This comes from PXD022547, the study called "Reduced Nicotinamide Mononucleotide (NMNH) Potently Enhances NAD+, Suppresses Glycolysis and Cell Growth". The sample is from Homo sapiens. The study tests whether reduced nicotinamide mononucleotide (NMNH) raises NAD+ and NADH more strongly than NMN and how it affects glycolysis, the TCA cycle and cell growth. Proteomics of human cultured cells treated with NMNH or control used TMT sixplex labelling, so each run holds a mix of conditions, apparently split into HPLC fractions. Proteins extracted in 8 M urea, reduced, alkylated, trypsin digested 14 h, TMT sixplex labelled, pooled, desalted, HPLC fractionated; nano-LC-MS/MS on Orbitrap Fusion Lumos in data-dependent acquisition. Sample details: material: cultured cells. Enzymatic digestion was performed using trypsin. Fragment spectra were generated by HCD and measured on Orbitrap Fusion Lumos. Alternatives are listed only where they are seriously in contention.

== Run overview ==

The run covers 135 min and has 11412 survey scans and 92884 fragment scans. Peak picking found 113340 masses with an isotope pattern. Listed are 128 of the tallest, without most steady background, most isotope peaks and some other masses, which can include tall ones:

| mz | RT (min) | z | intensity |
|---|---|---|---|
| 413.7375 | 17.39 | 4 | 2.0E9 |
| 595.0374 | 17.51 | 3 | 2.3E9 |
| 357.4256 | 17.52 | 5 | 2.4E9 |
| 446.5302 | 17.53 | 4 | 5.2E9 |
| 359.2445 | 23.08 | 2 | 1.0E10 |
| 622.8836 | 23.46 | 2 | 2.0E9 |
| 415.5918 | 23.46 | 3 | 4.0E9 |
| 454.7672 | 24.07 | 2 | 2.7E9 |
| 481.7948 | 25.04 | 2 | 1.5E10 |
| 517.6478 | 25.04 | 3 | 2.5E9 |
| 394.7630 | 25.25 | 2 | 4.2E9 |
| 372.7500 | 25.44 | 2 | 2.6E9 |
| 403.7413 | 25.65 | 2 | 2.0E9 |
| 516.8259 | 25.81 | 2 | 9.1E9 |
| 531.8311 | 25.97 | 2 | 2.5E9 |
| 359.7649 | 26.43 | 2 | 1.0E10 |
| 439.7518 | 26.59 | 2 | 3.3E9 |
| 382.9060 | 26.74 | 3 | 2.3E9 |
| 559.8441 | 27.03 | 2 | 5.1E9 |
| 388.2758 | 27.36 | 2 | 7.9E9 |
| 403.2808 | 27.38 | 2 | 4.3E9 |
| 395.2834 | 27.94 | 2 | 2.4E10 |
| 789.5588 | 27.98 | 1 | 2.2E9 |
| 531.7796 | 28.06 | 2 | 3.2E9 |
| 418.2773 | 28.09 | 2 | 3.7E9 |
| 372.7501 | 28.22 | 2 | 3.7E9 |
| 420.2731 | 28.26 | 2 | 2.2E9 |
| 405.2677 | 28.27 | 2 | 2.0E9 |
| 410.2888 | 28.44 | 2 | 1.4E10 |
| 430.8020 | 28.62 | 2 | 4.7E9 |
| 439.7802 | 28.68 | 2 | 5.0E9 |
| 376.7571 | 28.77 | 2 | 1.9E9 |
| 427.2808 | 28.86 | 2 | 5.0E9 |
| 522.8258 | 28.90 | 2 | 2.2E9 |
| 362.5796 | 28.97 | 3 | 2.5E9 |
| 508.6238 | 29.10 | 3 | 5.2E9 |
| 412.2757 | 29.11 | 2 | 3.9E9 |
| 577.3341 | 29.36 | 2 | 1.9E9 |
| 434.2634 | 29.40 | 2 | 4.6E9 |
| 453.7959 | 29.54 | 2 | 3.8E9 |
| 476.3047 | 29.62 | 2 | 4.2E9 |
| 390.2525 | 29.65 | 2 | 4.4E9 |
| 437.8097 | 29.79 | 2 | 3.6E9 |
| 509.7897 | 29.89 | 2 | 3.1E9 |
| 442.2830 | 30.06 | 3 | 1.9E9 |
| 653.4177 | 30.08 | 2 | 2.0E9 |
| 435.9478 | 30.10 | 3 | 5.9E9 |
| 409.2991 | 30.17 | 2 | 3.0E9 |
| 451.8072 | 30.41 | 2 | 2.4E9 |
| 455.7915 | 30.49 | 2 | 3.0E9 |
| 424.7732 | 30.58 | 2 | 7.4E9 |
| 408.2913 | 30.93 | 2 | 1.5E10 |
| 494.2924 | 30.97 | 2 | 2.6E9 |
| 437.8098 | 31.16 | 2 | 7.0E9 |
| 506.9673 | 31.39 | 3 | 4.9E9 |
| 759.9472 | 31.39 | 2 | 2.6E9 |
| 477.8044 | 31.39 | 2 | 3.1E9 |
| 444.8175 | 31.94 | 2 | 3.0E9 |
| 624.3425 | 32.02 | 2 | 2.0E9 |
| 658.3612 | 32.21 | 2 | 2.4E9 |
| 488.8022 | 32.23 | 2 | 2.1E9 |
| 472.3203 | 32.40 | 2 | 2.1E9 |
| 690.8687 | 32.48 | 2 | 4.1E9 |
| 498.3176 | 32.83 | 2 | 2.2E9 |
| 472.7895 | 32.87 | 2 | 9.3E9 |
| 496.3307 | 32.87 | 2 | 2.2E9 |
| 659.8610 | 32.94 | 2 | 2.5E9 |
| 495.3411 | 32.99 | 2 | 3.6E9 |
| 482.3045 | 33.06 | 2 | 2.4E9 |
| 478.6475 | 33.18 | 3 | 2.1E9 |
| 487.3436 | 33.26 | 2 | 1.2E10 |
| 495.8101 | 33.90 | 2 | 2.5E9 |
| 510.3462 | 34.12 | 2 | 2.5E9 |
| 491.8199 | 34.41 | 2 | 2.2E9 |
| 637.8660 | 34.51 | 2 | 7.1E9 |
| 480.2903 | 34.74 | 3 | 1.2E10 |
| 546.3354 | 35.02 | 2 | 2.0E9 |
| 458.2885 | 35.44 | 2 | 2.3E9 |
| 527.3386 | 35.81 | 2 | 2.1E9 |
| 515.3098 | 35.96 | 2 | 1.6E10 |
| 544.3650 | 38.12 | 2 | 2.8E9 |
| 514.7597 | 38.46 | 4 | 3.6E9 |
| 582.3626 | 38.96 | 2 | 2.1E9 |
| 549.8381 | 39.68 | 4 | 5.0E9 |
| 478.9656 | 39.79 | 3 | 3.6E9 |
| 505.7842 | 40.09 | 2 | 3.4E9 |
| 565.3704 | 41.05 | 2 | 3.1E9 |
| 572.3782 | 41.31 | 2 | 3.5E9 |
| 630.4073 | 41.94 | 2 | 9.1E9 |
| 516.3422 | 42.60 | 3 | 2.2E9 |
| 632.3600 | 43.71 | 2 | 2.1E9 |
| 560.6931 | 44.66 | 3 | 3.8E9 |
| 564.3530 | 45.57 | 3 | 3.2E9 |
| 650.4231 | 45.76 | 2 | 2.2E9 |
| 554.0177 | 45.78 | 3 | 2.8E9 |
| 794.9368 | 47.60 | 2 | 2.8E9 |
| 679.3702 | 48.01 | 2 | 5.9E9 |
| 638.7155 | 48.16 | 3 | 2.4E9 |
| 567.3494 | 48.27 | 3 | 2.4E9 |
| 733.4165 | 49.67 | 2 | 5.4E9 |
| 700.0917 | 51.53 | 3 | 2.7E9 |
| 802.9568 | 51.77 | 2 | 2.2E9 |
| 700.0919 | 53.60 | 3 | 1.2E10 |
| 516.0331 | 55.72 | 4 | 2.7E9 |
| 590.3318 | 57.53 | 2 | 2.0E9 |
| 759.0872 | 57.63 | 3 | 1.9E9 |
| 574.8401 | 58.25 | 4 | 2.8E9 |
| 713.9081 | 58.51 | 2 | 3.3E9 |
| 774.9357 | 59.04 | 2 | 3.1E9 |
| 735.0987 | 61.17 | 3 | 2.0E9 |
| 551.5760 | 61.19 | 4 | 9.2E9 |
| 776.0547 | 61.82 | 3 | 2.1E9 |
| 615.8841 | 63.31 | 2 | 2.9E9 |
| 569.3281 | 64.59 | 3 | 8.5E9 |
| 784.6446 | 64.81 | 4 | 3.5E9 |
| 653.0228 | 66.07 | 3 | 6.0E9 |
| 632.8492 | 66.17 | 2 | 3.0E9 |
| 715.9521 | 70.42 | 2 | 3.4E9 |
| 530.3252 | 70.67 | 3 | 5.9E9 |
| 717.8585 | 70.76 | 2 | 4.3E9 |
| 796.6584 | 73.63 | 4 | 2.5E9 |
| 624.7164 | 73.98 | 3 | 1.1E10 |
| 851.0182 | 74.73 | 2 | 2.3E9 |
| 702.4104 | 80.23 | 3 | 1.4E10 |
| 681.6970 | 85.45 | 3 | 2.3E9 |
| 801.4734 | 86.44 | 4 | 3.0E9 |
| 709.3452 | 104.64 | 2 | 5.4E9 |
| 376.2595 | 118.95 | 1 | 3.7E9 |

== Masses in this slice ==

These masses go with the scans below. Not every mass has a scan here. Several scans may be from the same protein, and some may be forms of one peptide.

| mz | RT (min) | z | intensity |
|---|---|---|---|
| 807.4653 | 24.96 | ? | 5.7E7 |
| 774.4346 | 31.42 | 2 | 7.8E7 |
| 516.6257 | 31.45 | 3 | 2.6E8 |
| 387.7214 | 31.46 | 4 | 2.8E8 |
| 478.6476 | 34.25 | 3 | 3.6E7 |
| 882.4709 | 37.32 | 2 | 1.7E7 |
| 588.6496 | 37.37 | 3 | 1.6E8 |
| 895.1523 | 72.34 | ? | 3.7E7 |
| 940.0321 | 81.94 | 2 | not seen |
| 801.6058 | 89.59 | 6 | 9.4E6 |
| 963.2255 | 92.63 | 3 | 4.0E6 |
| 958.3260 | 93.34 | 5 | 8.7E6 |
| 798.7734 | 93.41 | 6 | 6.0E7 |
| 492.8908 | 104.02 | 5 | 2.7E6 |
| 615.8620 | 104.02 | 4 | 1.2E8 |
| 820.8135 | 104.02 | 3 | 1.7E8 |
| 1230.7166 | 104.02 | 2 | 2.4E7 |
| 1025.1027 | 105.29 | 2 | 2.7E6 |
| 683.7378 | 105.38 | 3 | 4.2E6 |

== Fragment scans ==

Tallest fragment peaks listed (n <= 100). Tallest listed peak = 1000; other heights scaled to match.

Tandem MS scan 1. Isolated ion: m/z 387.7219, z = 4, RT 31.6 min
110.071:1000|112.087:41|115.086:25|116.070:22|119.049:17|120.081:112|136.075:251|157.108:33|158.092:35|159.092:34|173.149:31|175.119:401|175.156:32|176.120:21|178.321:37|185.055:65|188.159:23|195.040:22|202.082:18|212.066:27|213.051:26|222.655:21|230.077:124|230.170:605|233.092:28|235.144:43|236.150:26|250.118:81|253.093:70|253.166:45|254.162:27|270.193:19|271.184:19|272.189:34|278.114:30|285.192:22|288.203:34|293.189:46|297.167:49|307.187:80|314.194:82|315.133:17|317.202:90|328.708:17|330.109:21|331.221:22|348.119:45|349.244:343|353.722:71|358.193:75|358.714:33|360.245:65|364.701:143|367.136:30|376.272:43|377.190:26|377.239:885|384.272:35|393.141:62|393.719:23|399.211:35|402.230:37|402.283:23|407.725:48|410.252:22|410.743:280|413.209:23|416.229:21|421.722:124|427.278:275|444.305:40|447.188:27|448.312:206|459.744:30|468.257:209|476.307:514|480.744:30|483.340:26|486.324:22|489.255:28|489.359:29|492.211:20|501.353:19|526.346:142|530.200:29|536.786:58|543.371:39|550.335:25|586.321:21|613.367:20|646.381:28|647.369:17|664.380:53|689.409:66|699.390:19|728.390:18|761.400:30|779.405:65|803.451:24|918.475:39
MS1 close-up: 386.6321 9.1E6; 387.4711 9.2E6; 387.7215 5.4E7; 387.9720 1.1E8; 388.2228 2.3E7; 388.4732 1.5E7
Top hit: [TMT6plex]-FVHDNYVIRR
Confidence: confident
Source protein: Carbamoyl-phosphate synthase [ammonia], mitochondrial (CPS1, P31327)
Matched peaks: 110.071: imm. H | 112.087: imm. R-NH3 | 120.081: imm. F | 136.075: imm. Y | 157.108: y1-H2O | 158.092: y1-NH3 | 175.119: y1 | 176.120: y1 13C | 202.082: internal-DN-CO | 222.655: y3++ | 230.077: internal-DN | 230.170: intact tag | 236.150: y5+++ | 250.118: internal-NY-CO | 253.093: internal-HD | 270.193: internal-IR | 272.189: y4++ | 278.114: internal-NY | 307.187: b3++ | 314.194: y2-NH3 | 331.221: y2 | 349.244: a1 | 353.722: y5++ | 358.193: y8+++ | 364.701: b4++ | 367.136: internal-HDN | 377.239: b1 | 393.141: internal-DNY | 402.230: y6-NH3++ | 410.743: y6++ | 413.209: b5-NH3++ | 421.722: b5++ | 427.278: y3-NH3 | 444.305: y3 | 448.312: a2 | 459.744: y7-NH3++ | 468.257: y7++ | 476.307: b2 | 492.211: internal-DNYV | 526.346: y4-NH3 | 530.200: internal-HDNY | 536.786: y8++ | 543.371: y4 | 586.321: y9++ | 613.367: b3 | 689.409: y5-NH3 | 728.390: b4 | 803.451: y6-NH3 | 918.475: y7-NH3

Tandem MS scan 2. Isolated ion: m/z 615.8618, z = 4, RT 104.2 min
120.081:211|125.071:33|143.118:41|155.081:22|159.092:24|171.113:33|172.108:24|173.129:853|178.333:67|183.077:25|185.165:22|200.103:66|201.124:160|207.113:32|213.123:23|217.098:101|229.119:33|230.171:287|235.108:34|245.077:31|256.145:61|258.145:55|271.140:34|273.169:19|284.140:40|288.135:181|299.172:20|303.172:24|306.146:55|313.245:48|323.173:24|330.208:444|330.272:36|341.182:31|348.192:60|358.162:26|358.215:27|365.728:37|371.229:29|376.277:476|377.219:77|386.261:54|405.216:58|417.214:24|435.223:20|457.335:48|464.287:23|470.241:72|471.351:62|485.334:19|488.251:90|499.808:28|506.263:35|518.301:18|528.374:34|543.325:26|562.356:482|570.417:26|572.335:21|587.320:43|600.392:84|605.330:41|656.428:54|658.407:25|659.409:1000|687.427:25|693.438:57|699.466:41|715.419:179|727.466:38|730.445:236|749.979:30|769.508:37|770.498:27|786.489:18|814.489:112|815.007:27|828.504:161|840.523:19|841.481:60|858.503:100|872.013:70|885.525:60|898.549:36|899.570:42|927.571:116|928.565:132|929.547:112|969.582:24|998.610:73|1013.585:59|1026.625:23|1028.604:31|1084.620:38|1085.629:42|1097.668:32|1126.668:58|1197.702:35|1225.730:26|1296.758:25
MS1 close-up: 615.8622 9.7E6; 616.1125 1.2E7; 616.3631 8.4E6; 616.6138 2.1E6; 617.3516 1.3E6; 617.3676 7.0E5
Top hit: SIFSAVLDELK[TMT6plex]VAQAPWK[TMT6plex]
Confidence: confident
Source protein: Carbamoyl-phosphate synthase [ammonia], mitochondrial (CPS1, P31327)
Matched peaks: 120.081: imm. F | 143.118: internal-AV-CO | 159.092: imm. W | 171.113: internal-AV | 172.108: internal-AQ-CO | 173.129: a2 | 200.103: internal-AQ | 201.124: b2 | 207.113: internal-FS-CO | 217.098: internal-FS-H2O | 229.119: internal-LD | 230.171: intact tag | 235.108: internal-FS | 245.077: internal-DE | 256.145: internal-PW-CO | 258.145: internal-SAV | 271.140: internal-AQA | 273.169: y2-NH3++ | 284.140: internal-PW | 288.135: internal-FSA-H2O | 299.172: internal-VAQ | 306.146: internal-FSA | 330.208: y3++ | 348.192: b3 | 358.162: internal-LDE | 365.728: y4++ | 371.229: internal-SAVL | 376.277: y1 | 405.216: internal-FSAV | 417.214: b4-H2O | 435.223: b4 | 457.335: internal-K[TMT6plex]V | 471.351: internal-LK[TMT6plex] | 488.251: b5-H2O | 506.263: b5 | 528.374: internal-K[TMT6plex]VA | 562.356: y2 | 570.417: internal-LK[TMT6plex]V | 587.320: b6-H2O | 600.392: internal-ELK[TMT6plex] | 605.330: b6 | 656.428: internal-K[TMT6plex]VAQ | 659.409: y3 | 693.438: y8++ | 699.466: internal-ELK[TMT6plex]V | 715.419: internal-DELK[TMT6plex] | 730.445: y4 | 749.979: y9++ | 841.481: y5-NH3 | 858.503: y5 | 872.013: y11++ | 928.565: y12++ | 929.547: y6 | 969.582: y13-NH3++ | 1028.604: y7

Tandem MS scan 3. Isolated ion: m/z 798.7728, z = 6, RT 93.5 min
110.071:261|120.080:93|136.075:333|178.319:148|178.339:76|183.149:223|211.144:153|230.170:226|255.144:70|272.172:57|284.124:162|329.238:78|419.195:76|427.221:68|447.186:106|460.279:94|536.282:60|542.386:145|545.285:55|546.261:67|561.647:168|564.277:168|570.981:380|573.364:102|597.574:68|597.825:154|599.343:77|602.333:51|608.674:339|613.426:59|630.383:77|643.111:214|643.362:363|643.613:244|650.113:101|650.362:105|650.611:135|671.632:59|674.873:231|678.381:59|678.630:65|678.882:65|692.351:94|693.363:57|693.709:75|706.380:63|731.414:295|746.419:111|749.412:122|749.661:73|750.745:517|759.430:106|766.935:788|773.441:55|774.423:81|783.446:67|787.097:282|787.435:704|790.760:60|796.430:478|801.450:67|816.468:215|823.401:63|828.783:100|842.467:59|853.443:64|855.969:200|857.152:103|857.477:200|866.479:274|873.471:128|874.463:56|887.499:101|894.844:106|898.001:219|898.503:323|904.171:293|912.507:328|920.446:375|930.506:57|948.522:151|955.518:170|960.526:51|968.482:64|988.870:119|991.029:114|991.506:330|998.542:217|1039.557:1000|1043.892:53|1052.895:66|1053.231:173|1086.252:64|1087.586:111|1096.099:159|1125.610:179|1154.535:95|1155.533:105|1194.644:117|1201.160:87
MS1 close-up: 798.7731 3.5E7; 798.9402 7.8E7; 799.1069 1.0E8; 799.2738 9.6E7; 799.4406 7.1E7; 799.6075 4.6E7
Top hit: [TMT6plex]-VMIGENVDEK[TMT6plex]HLPTLDHPIIPADYVAIK[TMT6plex]APMFSWPR
Confidence: confident
Source protein: Carbamoyl-phosphate synthase [ammonia], mitochondrial (CPS1, P31327)
Matched peaks: 110.071: imm. H | 120.080: imm. F | 136.075: imm. Y | 183.149: internal-LP-CO | 211.144: internal-LP | 230.170: intact tag | 255.144: y2-NH3 | 272.172: y2 | 284.124: internal-PAD | 329.238: b1 | 427.221: internal-PTLD | 447.186: internal-PADY | 460.279: b2 | 542.386: internal-AIK[TMT6plex] | 545.285: y4 | 564.277: internal-PTLDH | 570.981: b11+++ | 573.364: b3 | 602.333: internal-DEK[TMT6plex] | 608.674: b12+++ | 613.426: internal-AIK[TMT6plex]A | 630.383: b4 | 674.873: y9++ | 692.351: y5 | 731.414: y10++ | 750.745: b16+++ | 759.430: b5 | 766.935: y11++ | 787.435: b10++ | 796.430: b17+++ | 816.468: y12++ | 823.401: y6 | 828.783: b18+++ | 855.969: b11++ | 866.479: b19+++ | 873.471: b6 | 898.001: y13++ | 898.503: y13++ 13C | 904.171: b20+++ | 912.507: b12++ | 920.446: y7 | 955.518: y14++ | 988.870: y24+++ | 991.029: y15++ | 998.542: b23+++ | 1039.557: y16++ | 1052.895: b24+++ | 1053.231: b24+++ 13C | 1096.099: y17++ | 1125.610: b16++ | 1201.160: y19++
Probable second peptide in the scan: [TMT6plex]-IEIESFYEGEDFSETLTR, 3+, precursor 798.72. Ions: 801.450: b5 | 853.443: y7 | 948.522: b6 | 1154.535: y10

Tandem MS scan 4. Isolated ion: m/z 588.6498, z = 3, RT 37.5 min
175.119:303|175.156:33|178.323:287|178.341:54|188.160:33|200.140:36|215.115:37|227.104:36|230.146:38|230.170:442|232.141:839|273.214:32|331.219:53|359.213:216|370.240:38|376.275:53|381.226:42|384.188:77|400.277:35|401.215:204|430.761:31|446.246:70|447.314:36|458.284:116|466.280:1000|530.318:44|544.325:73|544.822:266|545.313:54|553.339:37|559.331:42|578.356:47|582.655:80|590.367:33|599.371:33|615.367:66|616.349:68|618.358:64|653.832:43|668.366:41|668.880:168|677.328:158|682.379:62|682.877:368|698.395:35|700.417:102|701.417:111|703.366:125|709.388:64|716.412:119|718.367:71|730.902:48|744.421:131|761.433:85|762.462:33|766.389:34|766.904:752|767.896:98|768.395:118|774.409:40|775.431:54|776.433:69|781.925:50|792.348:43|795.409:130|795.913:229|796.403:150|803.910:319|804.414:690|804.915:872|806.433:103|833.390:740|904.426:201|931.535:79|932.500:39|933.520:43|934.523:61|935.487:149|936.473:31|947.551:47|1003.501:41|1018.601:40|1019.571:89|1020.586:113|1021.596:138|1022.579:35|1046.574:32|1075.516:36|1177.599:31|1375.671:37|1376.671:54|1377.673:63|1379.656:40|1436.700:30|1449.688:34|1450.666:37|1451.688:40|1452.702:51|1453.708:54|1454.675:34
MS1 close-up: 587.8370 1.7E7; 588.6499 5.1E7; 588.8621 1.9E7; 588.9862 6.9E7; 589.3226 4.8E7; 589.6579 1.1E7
Top hit: [TMT6plex]-EVEMDAVGK[TMT6plex]DGR
Confidence: confident
Source protein: Carbamoyl-phosphate synthase [ammonia], mitochondrial (CPS1, P31327)
Matched peaks: 175.119: y1 | 215.115: y2-NH3 | 230.170: intact tag | 232.141: y2 | 331.219: a1 | 359.213: b1 | 381.226: y5++ | 430.761: y6++ | 458.284: b2 | 466.280: y7++ | 559.331: a3 | 582.655: precursor-H2O+++ | 653.832: y10++ | 703.366: y11++ | 709.388: b9++ | 718.367: b4 | 744.421: y5-NH3 | 761.433: y5 | 766.904: b10++ | 795.409: b11++ | 795.913: b11++ 13C | 833.390: b5 | 904.426: b6 | 931.535: y7 | 1003.501: b7 | 1046.574: y8 | 1177.599: y9

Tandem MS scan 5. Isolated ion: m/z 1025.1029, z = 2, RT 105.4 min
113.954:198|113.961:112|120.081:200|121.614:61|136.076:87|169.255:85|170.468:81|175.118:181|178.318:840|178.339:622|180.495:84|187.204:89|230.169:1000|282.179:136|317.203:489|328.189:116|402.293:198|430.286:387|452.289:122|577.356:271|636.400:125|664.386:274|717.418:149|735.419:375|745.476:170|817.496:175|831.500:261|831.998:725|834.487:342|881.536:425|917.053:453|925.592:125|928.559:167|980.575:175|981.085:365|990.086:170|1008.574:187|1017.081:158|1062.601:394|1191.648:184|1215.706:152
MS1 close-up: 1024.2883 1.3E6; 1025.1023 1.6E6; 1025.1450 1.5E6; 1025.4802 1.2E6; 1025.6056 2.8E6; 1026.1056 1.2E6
Top hit: [TMT6plex]-SIFSAVLDELK[TMT6plex]VAQA
Confidence: confident
Source protein: Carbamoyl-phosphate synthase [ammonia], mitochondrial (CPS1, P31327)
Matched peaks: 120.081: imm. F | 230.169: intact tag | 317.203: b1 | 328.189: internal-VLD | 402.293: a2 | 430.286: b2 | 577.356: b3 | 664.386: b4 | 717.418: b5-H2O | 735.419: b5 | 745.476: y5 | 831.500: b11++ | 834.487: b6 | 980.575: b14++ | 981.085: b14++ 13C | 1062.601: b8 | 1191.648: b9 | 1215.706: y9

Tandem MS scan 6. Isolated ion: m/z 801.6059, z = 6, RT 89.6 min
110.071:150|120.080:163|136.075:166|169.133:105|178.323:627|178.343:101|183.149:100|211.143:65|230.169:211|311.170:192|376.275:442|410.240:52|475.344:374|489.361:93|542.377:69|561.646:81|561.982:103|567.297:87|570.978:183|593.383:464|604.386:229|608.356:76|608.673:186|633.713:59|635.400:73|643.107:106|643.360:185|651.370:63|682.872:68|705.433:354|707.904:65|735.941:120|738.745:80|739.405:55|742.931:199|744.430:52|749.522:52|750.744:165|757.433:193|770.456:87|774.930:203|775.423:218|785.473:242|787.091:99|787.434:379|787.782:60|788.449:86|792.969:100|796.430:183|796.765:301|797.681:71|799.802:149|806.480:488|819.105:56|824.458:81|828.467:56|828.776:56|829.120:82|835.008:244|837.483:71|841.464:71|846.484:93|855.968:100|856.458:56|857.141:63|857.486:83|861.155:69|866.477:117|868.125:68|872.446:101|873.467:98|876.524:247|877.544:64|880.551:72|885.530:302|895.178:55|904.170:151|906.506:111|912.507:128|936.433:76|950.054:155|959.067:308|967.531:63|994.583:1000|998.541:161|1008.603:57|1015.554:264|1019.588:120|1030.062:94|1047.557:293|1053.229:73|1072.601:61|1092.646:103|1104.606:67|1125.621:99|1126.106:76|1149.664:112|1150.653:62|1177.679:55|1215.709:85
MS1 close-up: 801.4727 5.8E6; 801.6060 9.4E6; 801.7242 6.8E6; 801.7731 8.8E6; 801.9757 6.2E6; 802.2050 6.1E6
Top hit: [TMT6plex]-VMIGENVDEK[TMT6plex]HLPTLDHPIIPADYVAIK[TMT6plex]APM[Oxidation]FSWPR picked at isotope +1
Confidence: tentative
Source protein: Carbamoyl-phosphate synthase [ammonia], mitochondrial (CPS1, P31327), if the peptide is right
Matched peaks: 110.071: imm. H | 120.080: imm. F | 136.075: imm. Y | 230.169: intact tag | 570.978: b11+++ | 608.673: b12+++ | 682.872: y9++ | 739.405: y10++ | 742.931: y11-CH4SO++ | 750.744: b16+++ | 774.930: y11++ | 787.434: b10++ | 796.430: b17+++ | 796.765: b17+++ 13C | 824.458: y12++ | 828.776: b18+++ | 855.968: b11++ | 866.477: b19+++ | 873.467: b6 | 904.170: b20+++ | 912.507: b12++ | 936.433: y7 | 998.541: b23+++ | 1015.554: y16-CH4SO++ | 1047.557: y16++ | 1125.621: b16++

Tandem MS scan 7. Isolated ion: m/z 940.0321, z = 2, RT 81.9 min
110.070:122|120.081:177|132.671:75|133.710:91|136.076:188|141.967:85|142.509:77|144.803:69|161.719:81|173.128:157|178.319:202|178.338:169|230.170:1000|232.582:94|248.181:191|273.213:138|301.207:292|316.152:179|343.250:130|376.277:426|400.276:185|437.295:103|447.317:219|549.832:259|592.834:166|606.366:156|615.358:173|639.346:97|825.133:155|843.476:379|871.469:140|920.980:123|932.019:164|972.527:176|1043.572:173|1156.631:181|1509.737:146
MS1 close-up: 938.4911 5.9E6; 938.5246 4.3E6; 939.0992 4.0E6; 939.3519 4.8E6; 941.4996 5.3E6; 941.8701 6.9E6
Top hit: [TMT6plex]-AVNTLN[Deamidated]EALEFAK[TMT6plex]
Confidence: fairly confident
Source protein: Carbamoyl-phosphate synthase [ammonia], mitochondrial (CPS1, P31327)
Matched peaks: 120.081: imm. F | 230.170: intact tag | 273.213: a1 | 301.207: b1 | 376.277: y1 | 400.276: b2 | 447.317: y2 | 615.358: b4 | 843.476: b6 | 972.527: b7 | 1043.572: b8 | 1156.631: b9

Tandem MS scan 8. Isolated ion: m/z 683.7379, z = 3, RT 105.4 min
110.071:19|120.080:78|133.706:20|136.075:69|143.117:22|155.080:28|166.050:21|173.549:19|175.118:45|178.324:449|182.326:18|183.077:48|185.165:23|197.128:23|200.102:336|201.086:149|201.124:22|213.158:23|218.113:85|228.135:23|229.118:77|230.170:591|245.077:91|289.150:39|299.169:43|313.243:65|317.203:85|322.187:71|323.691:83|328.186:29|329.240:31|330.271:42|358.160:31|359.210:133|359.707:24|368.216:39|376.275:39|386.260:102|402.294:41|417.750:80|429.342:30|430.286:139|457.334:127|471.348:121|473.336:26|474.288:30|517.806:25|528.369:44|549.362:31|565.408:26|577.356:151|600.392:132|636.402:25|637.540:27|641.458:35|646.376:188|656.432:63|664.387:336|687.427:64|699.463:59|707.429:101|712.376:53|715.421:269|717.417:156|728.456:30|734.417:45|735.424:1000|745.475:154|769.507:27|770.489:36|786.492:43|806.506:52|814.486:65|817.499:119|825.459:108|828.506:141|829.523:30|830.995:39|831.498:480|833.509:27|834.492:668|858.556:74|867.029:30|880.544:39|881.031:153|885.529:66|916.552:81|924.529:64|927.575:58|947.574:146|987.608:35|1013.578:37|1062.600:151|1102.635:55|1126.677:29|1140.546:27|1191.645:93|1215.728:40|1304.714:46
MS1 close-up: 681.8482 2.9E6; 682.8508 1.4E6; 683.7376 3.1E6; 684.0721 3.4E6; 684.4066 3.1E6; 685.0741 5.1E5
Same neutral mass as scan 5, in a different charge state and at about the same time. Shared peaks include scan 5's b4, b5, b6, b8, b9, b11++, y5 and y9.
Top hit: [TMT6plex]-SIFSAVLDELK[TMT6plex]VAQA
Confidence: confident
Source protein: Carbamoyl-phosphate synthase [ammonia], mitochondrial (CPS1, P31327)
Matched peaks: 120.080: imm. F | 185.165: internal-VL-CO | 200.102: y2-H2O | 201.086: y2-NH3 | 201.124: internal-LD-CO | 213.158: internal-VL | 218.113: y2 | 229.118: internal-LD | 230.170: intact tag | 245.077: internal-DE | 289.150: y3 | 299.169: internal-VAQ | 317.203: b1 | 328.186: internal-VLD | 358.160: internal-LDE | 402.294: a2 | 429.342: internal-K[TMT6plex]V-CO | 430.286: b2 | 457.334: internal-K[TMT6plex]V | 471.348: internal-LK[TMT6plex] | 528.369: internal-K[TMT6plex]VA | 549.362: a3 | 577.356: b3 | 600.392: internal-ELK[TMT6plex] | 641.458: internal-LK[TMT6plex]VA | 646.376: b4-H2O | 656.432: internal-K[TMT6plex]VAQ | 664.387: b4 | 699.463: internal-ELK[TMT6plex]V | 707.429: a5 | 715.421: internal-DELK[TMT6plex] | 717.417: b5-H2O | 728.456: y5-NH3 | 735.424: b5 | 745.475: y5 | 831.498: b11++ | 834.492: b6 | 858.556: y6 | 881.031: b12++ | 916.552: b13++ | 947.574: b7 | 987.608: y7 | 1062.600: b8 | 1102.635: y8 | 1191.645: b9 | 1215.728: y9 | 1304.714: b10

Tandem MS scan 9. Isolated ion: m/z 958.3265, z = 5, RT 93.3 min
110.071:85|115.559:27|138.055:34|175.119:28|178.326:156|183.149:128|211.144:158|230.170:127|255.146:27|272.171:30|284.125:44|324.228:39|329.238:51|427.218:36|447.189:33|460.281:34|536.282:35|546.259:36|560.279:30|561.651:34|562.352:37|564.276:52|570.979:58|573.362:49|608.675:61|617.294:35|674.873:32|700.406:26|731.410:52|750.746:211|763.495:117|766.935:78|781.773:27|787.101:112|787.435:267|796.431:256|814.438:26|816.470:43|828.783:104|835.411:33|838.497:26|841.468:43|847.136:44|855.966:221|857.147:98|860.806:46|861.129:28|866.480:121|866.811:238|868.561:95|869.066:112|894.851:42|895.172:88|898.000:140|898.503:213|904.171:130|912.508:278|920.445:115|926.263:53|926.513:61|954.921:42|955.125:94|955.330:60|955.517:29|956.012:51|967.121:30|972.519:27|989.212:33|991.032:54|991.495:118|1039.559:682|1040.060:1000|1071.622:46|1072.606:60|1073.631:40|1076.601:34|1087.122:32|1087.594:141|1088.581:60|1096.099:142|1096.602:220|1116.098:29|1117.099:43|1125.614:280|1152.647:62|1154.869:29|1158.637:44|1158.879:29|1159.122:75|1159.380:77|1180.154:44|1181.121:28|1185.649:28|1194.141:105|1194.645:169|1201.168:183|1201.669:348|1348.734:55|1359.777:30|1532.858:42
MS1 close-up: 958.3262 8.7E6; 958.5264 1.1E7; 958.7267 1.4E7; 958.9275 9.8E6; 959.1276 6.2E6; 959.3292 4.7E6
Same neutral mass as scan 3, at another charge and at about the same time. Recurring here: scan 3's y11++, y12++, y13++, y14++, y15++, y16++, y17++ and y19++.
Top hit: [TMT6plex]-VMIGENVDEK[TMT6plex]HLPTLDHPIIPADYVAIK[TMT6plex]APMFSWPR
Confidence: confident
Source protein: Carbamoyl-phosphate synthase [ammonia], mitochondrial (CPS1, P31327)
Matched peaks: 110.071: imm. H | 175.119: y1 | 183.149: internal-LP-CO | 211.144: internal-LP | 230.170: intact tag | 255.146: y2-NH3 | 272.171: y2 | 284.125: internal-PAD | 324.228: internal-PII | 329.238: b1 | 427.218: internal-PTLD | 447.189: internal-PADY | 460.281: b2 | 546.259: internal-PADYV | 564.276: internal-PTLDH | 570.979: b11+++ | 573.362: b3 | 608.675: b12+++ | 617.294: internal-PADYVA | 674.873: y9++ | 731.410: y10++ | 750.746: b16+++ | 766.935: y11++ | 787.435: b10++ | 796.431: b17+++ | 816.470: y12++ | 828.783: b18+++ | 855.966: b11++ | 866.480: b19+++ | 866.811: b19+++ 13C | 898.000: y13++ | 898.503: y13++ 13C | 904.171: b20+++ | 912.508: b12++ | 920.445: y7 | 954.921: precursor-NH3^5 | 955.125: precursor-NH3^5 13C | 955.330: precursor-NH3^5 13C2 | 955.517: y14++ | 956.012: y14++ 13C | 991.032: y15++ | 1039.559: y16++ | 1040.060: y16++ 13C | 1087.594: y17-NH3++ | 1096.099: y17++ | 1096.602: y17++ 13C | 1117.099: b16-NH3++ | 1125.614: b16++ | 1152.647: y18++ | 1194.141: b17++ | 1194.645: b17++ 13C | 1201.168: y19++ | 1201.669: y19++ 13C | 1348.734: y9 | 1532.858: y11

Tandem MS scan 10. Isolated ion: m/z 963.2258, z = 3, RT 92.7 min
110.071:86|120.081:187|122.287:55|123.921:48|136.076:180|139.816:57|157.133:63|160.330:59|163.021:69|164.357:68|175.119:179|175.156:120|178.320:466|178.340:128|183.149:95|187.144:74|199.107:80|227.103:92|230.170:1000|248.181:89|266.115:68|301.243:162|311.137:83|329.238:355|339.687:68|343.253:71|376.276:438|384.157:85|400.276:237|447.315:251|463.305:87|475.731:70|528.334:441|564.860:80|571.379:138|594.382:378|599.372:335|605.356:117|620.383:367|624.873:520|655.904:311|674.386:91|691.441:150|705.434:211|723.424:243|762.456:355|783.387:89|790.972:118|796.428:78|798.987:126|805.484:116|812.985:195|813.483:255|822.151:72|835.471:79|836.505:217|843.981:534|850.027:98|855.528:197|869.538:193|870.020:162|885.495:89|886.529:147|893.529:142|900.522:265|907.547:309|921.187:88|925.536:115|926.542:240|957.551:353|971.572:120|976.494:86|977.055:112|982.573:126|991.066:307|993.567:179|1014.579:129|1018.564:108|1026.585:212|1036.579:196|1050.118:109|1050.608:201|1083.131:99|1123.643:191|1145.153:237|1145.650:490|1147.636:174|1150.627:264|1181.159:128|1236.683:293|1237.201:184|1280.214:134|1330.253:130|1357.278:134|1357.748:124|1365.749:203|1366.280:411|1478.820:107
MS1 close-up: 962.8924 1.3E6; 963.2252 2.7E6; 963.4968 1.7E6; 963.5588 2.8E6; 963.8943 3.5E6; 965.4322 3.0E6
Top hit: [TMT6plex]-VAQAPWK[TMT6plex]AVNTLNEALEFAK[TMT6plex]
Confidence: confident
Source protein: Carbamoyl-phosphate synthase [ammonia], mitochondrial (CPS1, P31327)
Matched peaks: 120.081: imm. F | 230.170: intact tag | 301.243: a1 | 329.238: b1 | 376.276: y1 | 400.276: b2 | 447.315: y2 | 528.334: b3 | 571.379: a4 | 594.382: y3 | 599.372: b4 | 620.383: b7++ | 655.904: b8++ | 705.434: b9++ | 723.424: y4 | 762.456: b10++ | 812.985: b11++ | 813.483: b11++ 13C | 836.505: y5 | 869.538: b12++ | 907.547: y6 | 926.542: b13++ | 957.551: precursor-NH3+++ | 991.066: b14++ | 1018.564: y7-H2O | 1026.585: b15++ | 1036.579: y7 | 1083.131: b16++ | 1145.153: y16++ | 1145.650: y16++ 13C | 1147.636: b17++ | 1150.627: y8 | 1280.214: y19++ | 1478.820: y11

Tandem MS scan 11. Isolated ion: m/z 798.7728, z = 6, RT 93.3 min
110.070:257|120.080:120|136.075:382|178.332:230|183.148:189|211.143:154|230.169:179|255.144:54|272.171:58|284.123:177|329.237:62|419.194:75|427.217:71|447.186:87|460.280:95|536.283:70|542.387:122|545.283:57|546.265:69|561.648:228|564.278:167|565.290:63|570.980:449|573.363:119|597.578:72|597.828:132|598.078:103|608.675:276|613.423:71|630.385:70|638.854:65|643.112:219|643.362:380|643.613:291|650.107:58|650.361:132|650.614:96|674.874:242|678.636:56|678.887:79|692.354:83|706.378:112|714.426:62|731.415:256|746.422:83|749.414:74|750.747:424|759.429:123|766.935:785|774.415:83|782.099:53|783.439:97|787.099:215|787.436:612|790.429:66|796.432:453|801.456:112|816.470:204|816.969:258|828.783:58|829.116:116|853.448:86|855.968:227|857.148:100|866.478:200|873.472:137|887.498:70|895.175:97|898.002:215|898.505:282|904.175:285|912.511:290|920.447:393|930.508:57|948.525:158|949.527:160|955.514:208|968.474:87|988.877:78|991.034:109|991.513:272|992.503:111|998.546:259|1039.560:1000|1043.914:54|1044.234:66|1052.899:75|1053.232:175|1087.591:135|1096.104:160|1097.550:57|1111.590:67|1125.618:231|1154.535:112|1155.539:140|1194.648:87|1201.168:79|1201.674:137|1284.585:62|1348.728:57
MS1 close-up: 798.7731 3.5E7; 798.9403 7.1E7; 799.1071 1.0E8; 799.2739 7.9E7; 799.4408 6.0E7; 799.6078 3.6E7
The same precursor as scan 3 and at about the same time. Shared peaks include that scan's y12++, y13++, y14++, y15++, y16++, y17++, y19++ and y24+++.
Top hit: [TMT6plex]-VMIGENVDEK[TMT6plex]HLPTLDHPIIPADYVAIK[TMT6plex]APMFSWPR
Confidence: confident
Source protein: Carbamoyl-phosphate synthase [ammonia], mitochondrial (CPS1, P31327)
Matched peaks: 110.070: imm. H | 120.080: imm. F | 136.075: imm. Y | 183.148: internal-LP-CO | 211.143: internal-LP | 230.169: intact tag | 255.144: y2-NH3 | 272.171: y2 | 284.123: internal-PAD | 329.237: b1 | 427.217: internal-PTLD | 447.186: internal-PADY | 460.280: b2 | 542.387: internal-AIK[TMT6plex] | 545.283: y4 | 564.278: internal-PTLDH | 570.980: b11+++ | 573.363: b3 | 608.675: b12+++ | 613.423: internal-AIK[TMT6plex]A | 630.385: b4 | 674.874: y9++ | 692.354: y5 | 731.415: y10++ | 750.747: b16+++ | 759.429: b5 | 766.935: y11++ | 787.436: b10++ | 796.432: b17+++ | 816.470: y12++ | 816.969: y12++ 13C | 828.783: b18+++ | 829.116: b18+++ 13C | 855.968: b11++ | 866.478: b19+++ | 873.472: b6 | 898.002: y13++ | 898.505: y13++ 13C | 904.175: b20+++ | 912.511: b12++ | 920.447: y7 | 955.514: y14++ | 988.877: y24+++ | 991.034: y15++ | 998.546: b23+++ | 1039.560: y16++ | 1052.899: b24+++ | 1053.232: b24+++ 13C | 1087.591: y17-NH3++ | 1096.104: y17++ | 1125.618: b16++ | 1201.168: y19++ | 1201.674: y19++ 13C
Probable second peptide in the scan: [TMT6plex]-IEIESFYEGEDFSETLTR, 3+, precursor 798.72. Ions: 706.378: y6 | 714.426: b4 | 801.456: b5 | 853.448: y7 | 948.525: b6 | 968.474: y8 | 1111.590: b7 | 1154.535: y10

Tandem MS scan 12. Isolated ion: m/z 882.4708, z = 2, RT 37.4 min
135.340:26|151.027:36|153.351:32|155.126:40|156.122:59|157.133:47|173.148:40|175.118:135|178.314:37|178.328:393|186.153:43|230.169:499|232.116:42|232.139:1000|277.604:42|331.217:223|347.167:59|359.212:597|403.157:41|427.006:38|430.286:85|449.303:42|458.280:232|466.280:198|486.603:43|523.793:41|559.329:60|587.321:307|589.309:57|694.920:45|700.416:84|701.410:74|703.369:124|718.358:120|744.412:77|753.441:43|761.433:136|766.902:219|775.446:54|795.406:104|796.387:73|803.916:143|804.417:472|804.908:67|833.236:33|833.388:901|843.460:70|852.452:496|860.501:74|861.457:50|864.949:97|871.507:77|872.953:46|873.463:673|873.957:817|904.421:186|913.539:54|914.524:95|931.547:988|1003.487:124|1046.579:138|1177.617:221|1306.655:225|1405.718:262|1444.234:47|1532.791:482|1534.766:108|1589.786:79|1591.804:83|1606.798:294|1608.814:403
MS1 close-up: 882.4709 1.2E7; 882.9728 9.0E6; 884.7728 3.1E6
Same neutral mass as scan 4, at another charge and at about the same time. The peaks in common include that scan's y1, y2, y5, y7, y7++, y8, y9 and y11++.
Top hit: [TMT6plex]-EVEMDAVGK[TMT6plex]DGR
Confidence: confident
Source protein: Carbamoyl-phosphate synthase [ammonia], mitochondrial (CPS1, P31327)
Matched peaks: 175.118: y1 | 230.169: intact tag | 232.139: y2 | 331.217: a1 | 347.167: y3 | 359.212: b1 | 430.286: a2 | 458.280: b2 | 466.280: y7++ | 523.793: y8++ | 559.329: a3 | 587.321: b3 | 589.309: y9++ | 703.369: y11++ | 718.358: b4 | 744.412: y5-NH3 | 761.433: y5 | 766.902: b10++ | 795.406: b11++ | 833.388: b5 | 860.501: y6 | 873.463: precursor-H2O++ | 873.957: precursor-NH3++ | 904.421: b6 | 913.539: y7-H2O | 914.524: y7-NH3 | 931.547: y7 | 1003.487: b7 | 1046.579: y8 | 1177.617: y9 | 1306.655: y10 | 1405.718: y11 | 1532.791: b10

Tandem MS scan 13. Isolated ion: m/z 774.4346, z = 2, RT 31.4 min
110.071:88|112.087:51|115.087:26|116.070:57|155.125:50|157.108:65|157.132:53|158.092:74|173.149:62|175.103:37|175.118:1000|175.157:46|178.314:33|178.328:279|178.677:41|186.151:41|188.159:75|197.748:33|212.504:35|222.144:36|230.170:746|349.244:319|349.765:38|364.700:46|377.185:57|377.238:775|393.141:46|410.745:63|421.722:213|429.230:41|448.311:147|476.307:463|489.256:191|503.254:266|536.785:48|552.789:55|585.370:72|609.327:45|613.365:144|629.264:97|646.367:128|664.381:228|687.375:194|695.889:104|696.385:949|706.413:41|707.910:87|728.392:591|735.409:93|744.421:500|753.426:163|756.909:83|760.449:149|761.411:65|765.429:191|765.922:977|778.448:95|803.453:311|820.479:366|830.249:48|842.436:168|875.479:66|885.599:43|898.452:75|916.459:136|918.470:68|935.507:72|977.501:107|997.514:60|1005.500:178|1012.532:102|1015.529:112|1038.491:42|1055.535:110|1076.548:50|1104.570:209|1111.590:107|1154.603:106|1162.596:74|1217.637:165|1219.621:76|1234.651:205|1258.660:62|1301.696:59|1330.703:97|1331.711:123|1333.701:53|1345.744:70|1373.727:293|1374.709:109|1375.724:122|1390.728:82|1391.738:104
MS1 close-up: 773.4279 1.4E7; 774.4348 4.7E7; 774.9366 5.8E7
The same neutral mass as scan 1, in a different charge state and at about the same time. Shared peaks include scan 1's b1, b2, b3, b4, b5++, y1, y6++ and y8++.
Top hit: [TMT6plex]-FVHDNYVIRR
Confidence: confident
Source protein: Carbamoyl-phosphate synthase [ammonia], mitochondrial (CPS1, P31327)
Matched peaks: 110.071: imm. H | 112.087: imm. R-NH3 | 157.108: y1-H2O | 158.092: y1-NH3 | 175.118: y1 | 230.170: intact tag | 349.244: a1 | 377.185: internal-NYV | 377.238: b1 | 393.141: internal-DNY | 410.745: y6++ | 421.722: b5++ | 448.311: a2 | 476.307: b2 | 503.254: b6++ | 536.785: y8++ | 552.789: b7++ | 585.370: a3 | 609.327: b8++ | 613.365: b3 | 687.375: b9++ | 728.392: b4 | 765.429: precursor-H2O++ | 765.922: precursor-NH3++ | 803.453: y6-NH3 | 820.479: y6 | 842.436: b5 | 918.470: y7-NH3 | 935.507: y7 | 977.501: a6 | 1005.500: b6 | 1055.535: y8-NH3 | 1104.570: b7 | 1154.603: y9-NH3

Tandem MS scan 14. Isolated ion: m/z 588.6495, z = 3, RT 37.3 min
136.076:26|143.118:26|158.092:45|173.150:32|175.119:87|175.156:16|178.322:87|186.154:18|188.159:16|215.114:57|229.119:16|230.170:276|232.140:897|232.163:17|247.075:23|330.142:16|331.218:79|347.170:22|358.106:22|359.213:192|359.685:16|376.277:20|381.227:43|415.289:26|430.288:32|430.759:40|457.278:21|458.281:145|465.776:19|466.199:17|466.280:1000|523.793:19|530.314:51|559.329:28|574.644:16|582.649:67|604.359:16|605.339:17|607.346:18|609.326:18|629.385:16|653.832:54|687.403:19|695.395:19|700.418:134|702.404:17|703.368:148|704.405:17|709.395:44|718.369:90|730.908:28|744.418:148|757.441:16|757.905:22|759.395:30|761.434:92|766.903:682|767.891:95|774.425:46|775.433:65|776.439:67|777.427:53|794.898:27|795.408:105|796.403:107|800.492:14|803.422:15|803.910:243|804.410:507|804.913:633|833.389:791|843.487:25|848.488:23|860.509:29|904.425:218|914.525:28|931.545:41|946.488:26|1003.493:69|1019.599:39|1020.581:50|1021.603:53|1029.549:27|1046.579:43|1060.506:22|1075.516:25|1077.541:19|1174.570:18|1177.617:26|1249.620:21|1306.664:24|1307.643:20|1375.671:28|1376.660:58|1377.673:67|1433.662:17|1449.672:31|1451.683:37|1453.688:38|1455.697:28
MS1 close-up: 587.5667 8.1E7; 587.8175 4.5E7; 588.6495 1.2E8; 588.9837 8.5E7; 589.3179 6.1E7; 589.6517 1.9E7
The same neutral mass as scan 12, in a different charge state and at about the same time. Recurring here: scan 12's y6, y7, y7++, y8, y8++, y9, y10 and y11++.
Top hit: [TMT6plex]-EVEMDAVGK[TMT6plex]DGR
Confidence: confident
Source protein: Carbamoyl-phosphate synthase [ammonia], mitochondrial (CPS1, P31327)
Matched peaks: 158.092: y1-NH3 | 175.119: y1 | 215.114: y2-NH3 | 229.119: internal-VE | 230.170: intact tag | 232.140: y2 | 247.075: internal-MD | 330.142: y3-NH3 | 331.218: a1 | 347.170: y3 | 359.213: b1 | 381.227: y5++ | 415.289: internal-GK[TMT6plex] | 430.288: a2 | 430.759: y6++ | 457.278: y7-H2O++ | 458.281: b2 | 466.280: y7++ | 523.793: y8++ | 530.314: internal-GK[TMT6plex]D | 559.329: a3 | 582.649: precursor-H2O+++ | 629.385: internal-VGK[TMT6plex]D | 653.832: y10++ | 687.403: y4-NH3 | 703.368: y11++ | 709.395: b9++ | 718.369: b4 | 744.418: y5-NH3 | 757.905: b10-H2O++ | 761.434: y5 | 766.903: b10++ | 795.408: b11++ | 833.389: b5 | 843.487: y6-NH3 | 860.509: y6 | 904.425: b6 | 914.525: y7-NH3 | 931.545: y7 | 1003.493: b7 | 1029.549: y8-NH3 | 1046.579: y8 | 1060.506: b8 | 1177.617: y9 | 1306.664: y10

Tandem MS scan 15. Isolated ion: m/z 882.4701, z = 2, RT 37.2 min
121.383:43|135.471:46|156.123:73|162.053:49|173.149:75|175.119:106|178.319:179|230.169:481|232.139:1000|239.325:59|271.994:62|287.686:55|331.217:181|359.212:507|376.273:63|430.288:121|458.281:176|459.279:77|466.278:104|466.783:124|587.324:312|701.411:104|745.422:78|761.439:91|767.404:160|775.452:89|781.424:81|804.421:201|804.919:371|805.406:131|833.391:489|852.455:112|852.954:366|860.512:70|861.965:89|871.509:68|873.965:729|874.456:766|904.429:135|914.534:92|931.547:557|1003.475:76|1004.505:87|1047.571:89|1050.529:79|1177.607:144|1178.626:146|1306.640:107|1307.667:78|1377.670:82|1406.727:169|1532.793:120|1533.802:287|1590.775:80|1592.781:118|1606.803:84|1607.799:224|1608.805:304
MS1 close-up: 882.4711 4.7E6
Same neutral mass as scan 14, at another charge and at about the same time. The peaks in common include that scan's y1, y2, y5, y6, y7, y7++, y9 and y10.
Top hit: [TMT6plex]-EVEMDAVGK[TMT6plex]DGR
Confidence: confident
Source protein: Carbamoyl-phosphate synthase [ammonia], mitochondrial (CPS1, P31327)
Matched peaks: 175.119: y1 | 230.169: intact tag | 232.139: y2 | 331.217: a1 | 359.212: b1 | 430.288: a2 | 458.281: b2 | 466.278: y7++ | 466.783: y7++ 13C | 587.324: b3 | 761.439: y5 | 833.391: b5 | 860.512: y6 | 873.965: precursor-NH3++ | 904.429: b6 | 914.534: y7-NH3 | 931.547: y7 | 1177.607: y9 | 1306.640: y10 | 1532.793: b10

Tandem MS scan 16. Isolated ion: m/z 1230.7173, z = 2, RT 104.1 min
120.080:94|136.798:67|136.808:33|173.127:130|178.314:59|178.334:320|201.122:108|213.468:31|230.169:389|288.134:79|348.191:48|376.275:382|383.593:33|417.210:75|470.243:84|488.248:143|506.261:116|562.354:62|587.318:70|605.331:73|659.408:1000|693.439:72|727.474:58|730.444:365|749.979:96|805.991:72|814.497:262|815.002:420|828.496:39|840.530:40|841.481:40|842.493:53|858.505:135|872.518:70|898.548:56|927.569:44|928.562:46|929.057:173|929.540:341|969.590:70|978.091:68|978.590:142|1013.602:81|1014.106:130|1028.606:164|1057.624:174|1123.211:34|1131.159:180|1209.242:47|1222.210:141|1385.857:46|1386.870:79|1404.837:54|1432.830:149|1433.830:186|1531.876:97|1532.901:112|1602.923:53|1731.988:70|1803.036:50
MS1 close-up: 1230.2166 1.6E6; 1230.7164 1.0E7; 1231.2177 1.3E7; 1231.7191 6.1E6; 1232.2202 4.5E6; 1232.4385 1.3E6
The same neutral mass as scan 2, in a different charge state and at about the same time. Recurring here: that scan's y2, y3, y4, y5, y6, y7, y9++ and y12++.
Top hit: SIFSAVLDELK[TMT6plex]VAQAPWK[TMT6plex]
Confidence: confident
Source protein: Carbamoyl-phosphate synthase [ammonia], mitochondrial (CPS1, P31327)
Matched peaks: 120.080: imm. F | 173.127: a2 | 201.122: b2 | 230.169: intact tag | 348.191: b3 | 376.275: y1 | 417.210: b4-H2O | 488.248: b5-H2O | 506.261: b5 | 562.354: y2 | 587.318: b6-H2O | 605.331: b6 | 659.408: y3 | 730.444: y4 | 749.979: y9++ | 805.991: y10-NH3++ | 814.497: y10++ | 815.002: y10++ 13C | 841.481: y5-NH3 | 858.505: y5 | 928.562: y12++ | 929.540: y6 | 969.590: y13-NH3++ | 978.091: y13++ | 978.590: y13++ 13C | 1013.602: y14++ | 1014.106: y14++ 13C | 1028.606: y7 | 1222.210: precursor-NH3++ | 1385.857: y8 | 1404.837: a11 | 1432.830: b11 | 1433.830: b11 13C | 1531.876: b12 | 1602.923: b13

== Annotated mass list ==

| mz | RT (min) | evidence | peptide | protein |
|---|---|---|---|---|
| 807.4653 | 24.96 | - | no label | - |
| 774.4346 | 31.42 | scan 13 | [TMT6plex]-FVHDNYVIRR | CPS1 |
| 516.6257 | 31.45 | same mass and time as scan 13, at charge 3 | [TMT6plex]-FVHDNYVIRR | CPS1 |
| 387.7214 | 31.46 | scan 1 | [TMT6plex]-FVHDNYVIRR | CPS1 |
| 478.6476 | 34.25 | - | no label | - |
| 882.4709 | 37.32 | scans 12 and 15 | [TMT6plex]-EVEMDAVGK[TMT6plex]DGR | CPS1 |
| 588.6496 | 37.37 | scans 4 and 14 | [TMT6plex]-EVEMDAVGK[TMT6plex]DGR | CPS1 |
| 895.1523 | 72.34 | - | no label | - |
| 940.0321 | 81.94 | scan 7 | [TMT6plex]-AVNTLN[Deamidated]EALEFAK[TMT6plex] | CPS1 |
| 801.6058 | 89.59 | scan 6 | [TMT6plex]-VMIGENVDEK[TMT6plex]HLPTLDHPIIPADYVAIK[TMT6plex]APM[Oxidation]FSWPR picked at isotope +1 (uncertain) | CPS1, if the peptide is right |
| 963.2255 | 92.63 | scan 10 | [TMT6plex]-VAQAPWK[TMT6plex]AVNTLNEALEFAK[TMT6plex] | CPS1 |
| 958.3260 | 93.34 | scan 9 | [TMT6plex]-VMIGENVDEK[TMT6plex]HLPTLDHPIIPADYVAIK[TMT6plex]APMFSWPR | CPS1 |
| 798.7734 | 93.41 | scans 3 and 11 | [TMT6plex]-VMIGENVDEK[TMT6plex]HLPTLDHPIIPADYVAIK[TMT6plex]APMFSWPR | CPS1 |
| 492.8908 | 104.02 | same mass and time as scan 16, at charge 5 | SIFSAVLDELK[TMT6plex]VAQAPWK[TMT6plex] | CPS1 |
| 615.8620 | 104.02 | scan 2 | SIFSAVLDELK[TMT6plex]VAQAPWK[TMT6plex] | CPS1 |
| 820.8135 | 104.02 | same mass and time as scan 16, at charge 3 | SIFSAVLDELK[TMT6plex]VAQAPWK[TMT6plex] | CPS1 |
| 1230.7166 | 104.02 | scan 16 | SIFSAVLDELK[TMT6plex]VAQAPWK[TMT6plex] | CPS1 |
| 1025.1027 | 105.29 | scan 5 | [TMT6plex]-SIFSAVLDELK[TMT6plex]VAQA | CPS1 |
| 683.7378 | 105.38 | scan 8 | [TMT6plex]-SIFSAVLDELK[TMT6plex]VAQA | CPS1 |

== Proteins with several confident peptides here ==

- Scans 1, 2, 3, 4, 5, 7, 8, 9, 10, 11, 12, 13, 14, 15 and 16: 7 peptides of Carbamoyl-phosphate synthase [ammonia], mitochondrial (CPS1, P31327). These scans cover residues 1090-1120, 1175-1186, 1282-1317 and 1445-1454 of its 1500 residues. Scan 6 may belong here too.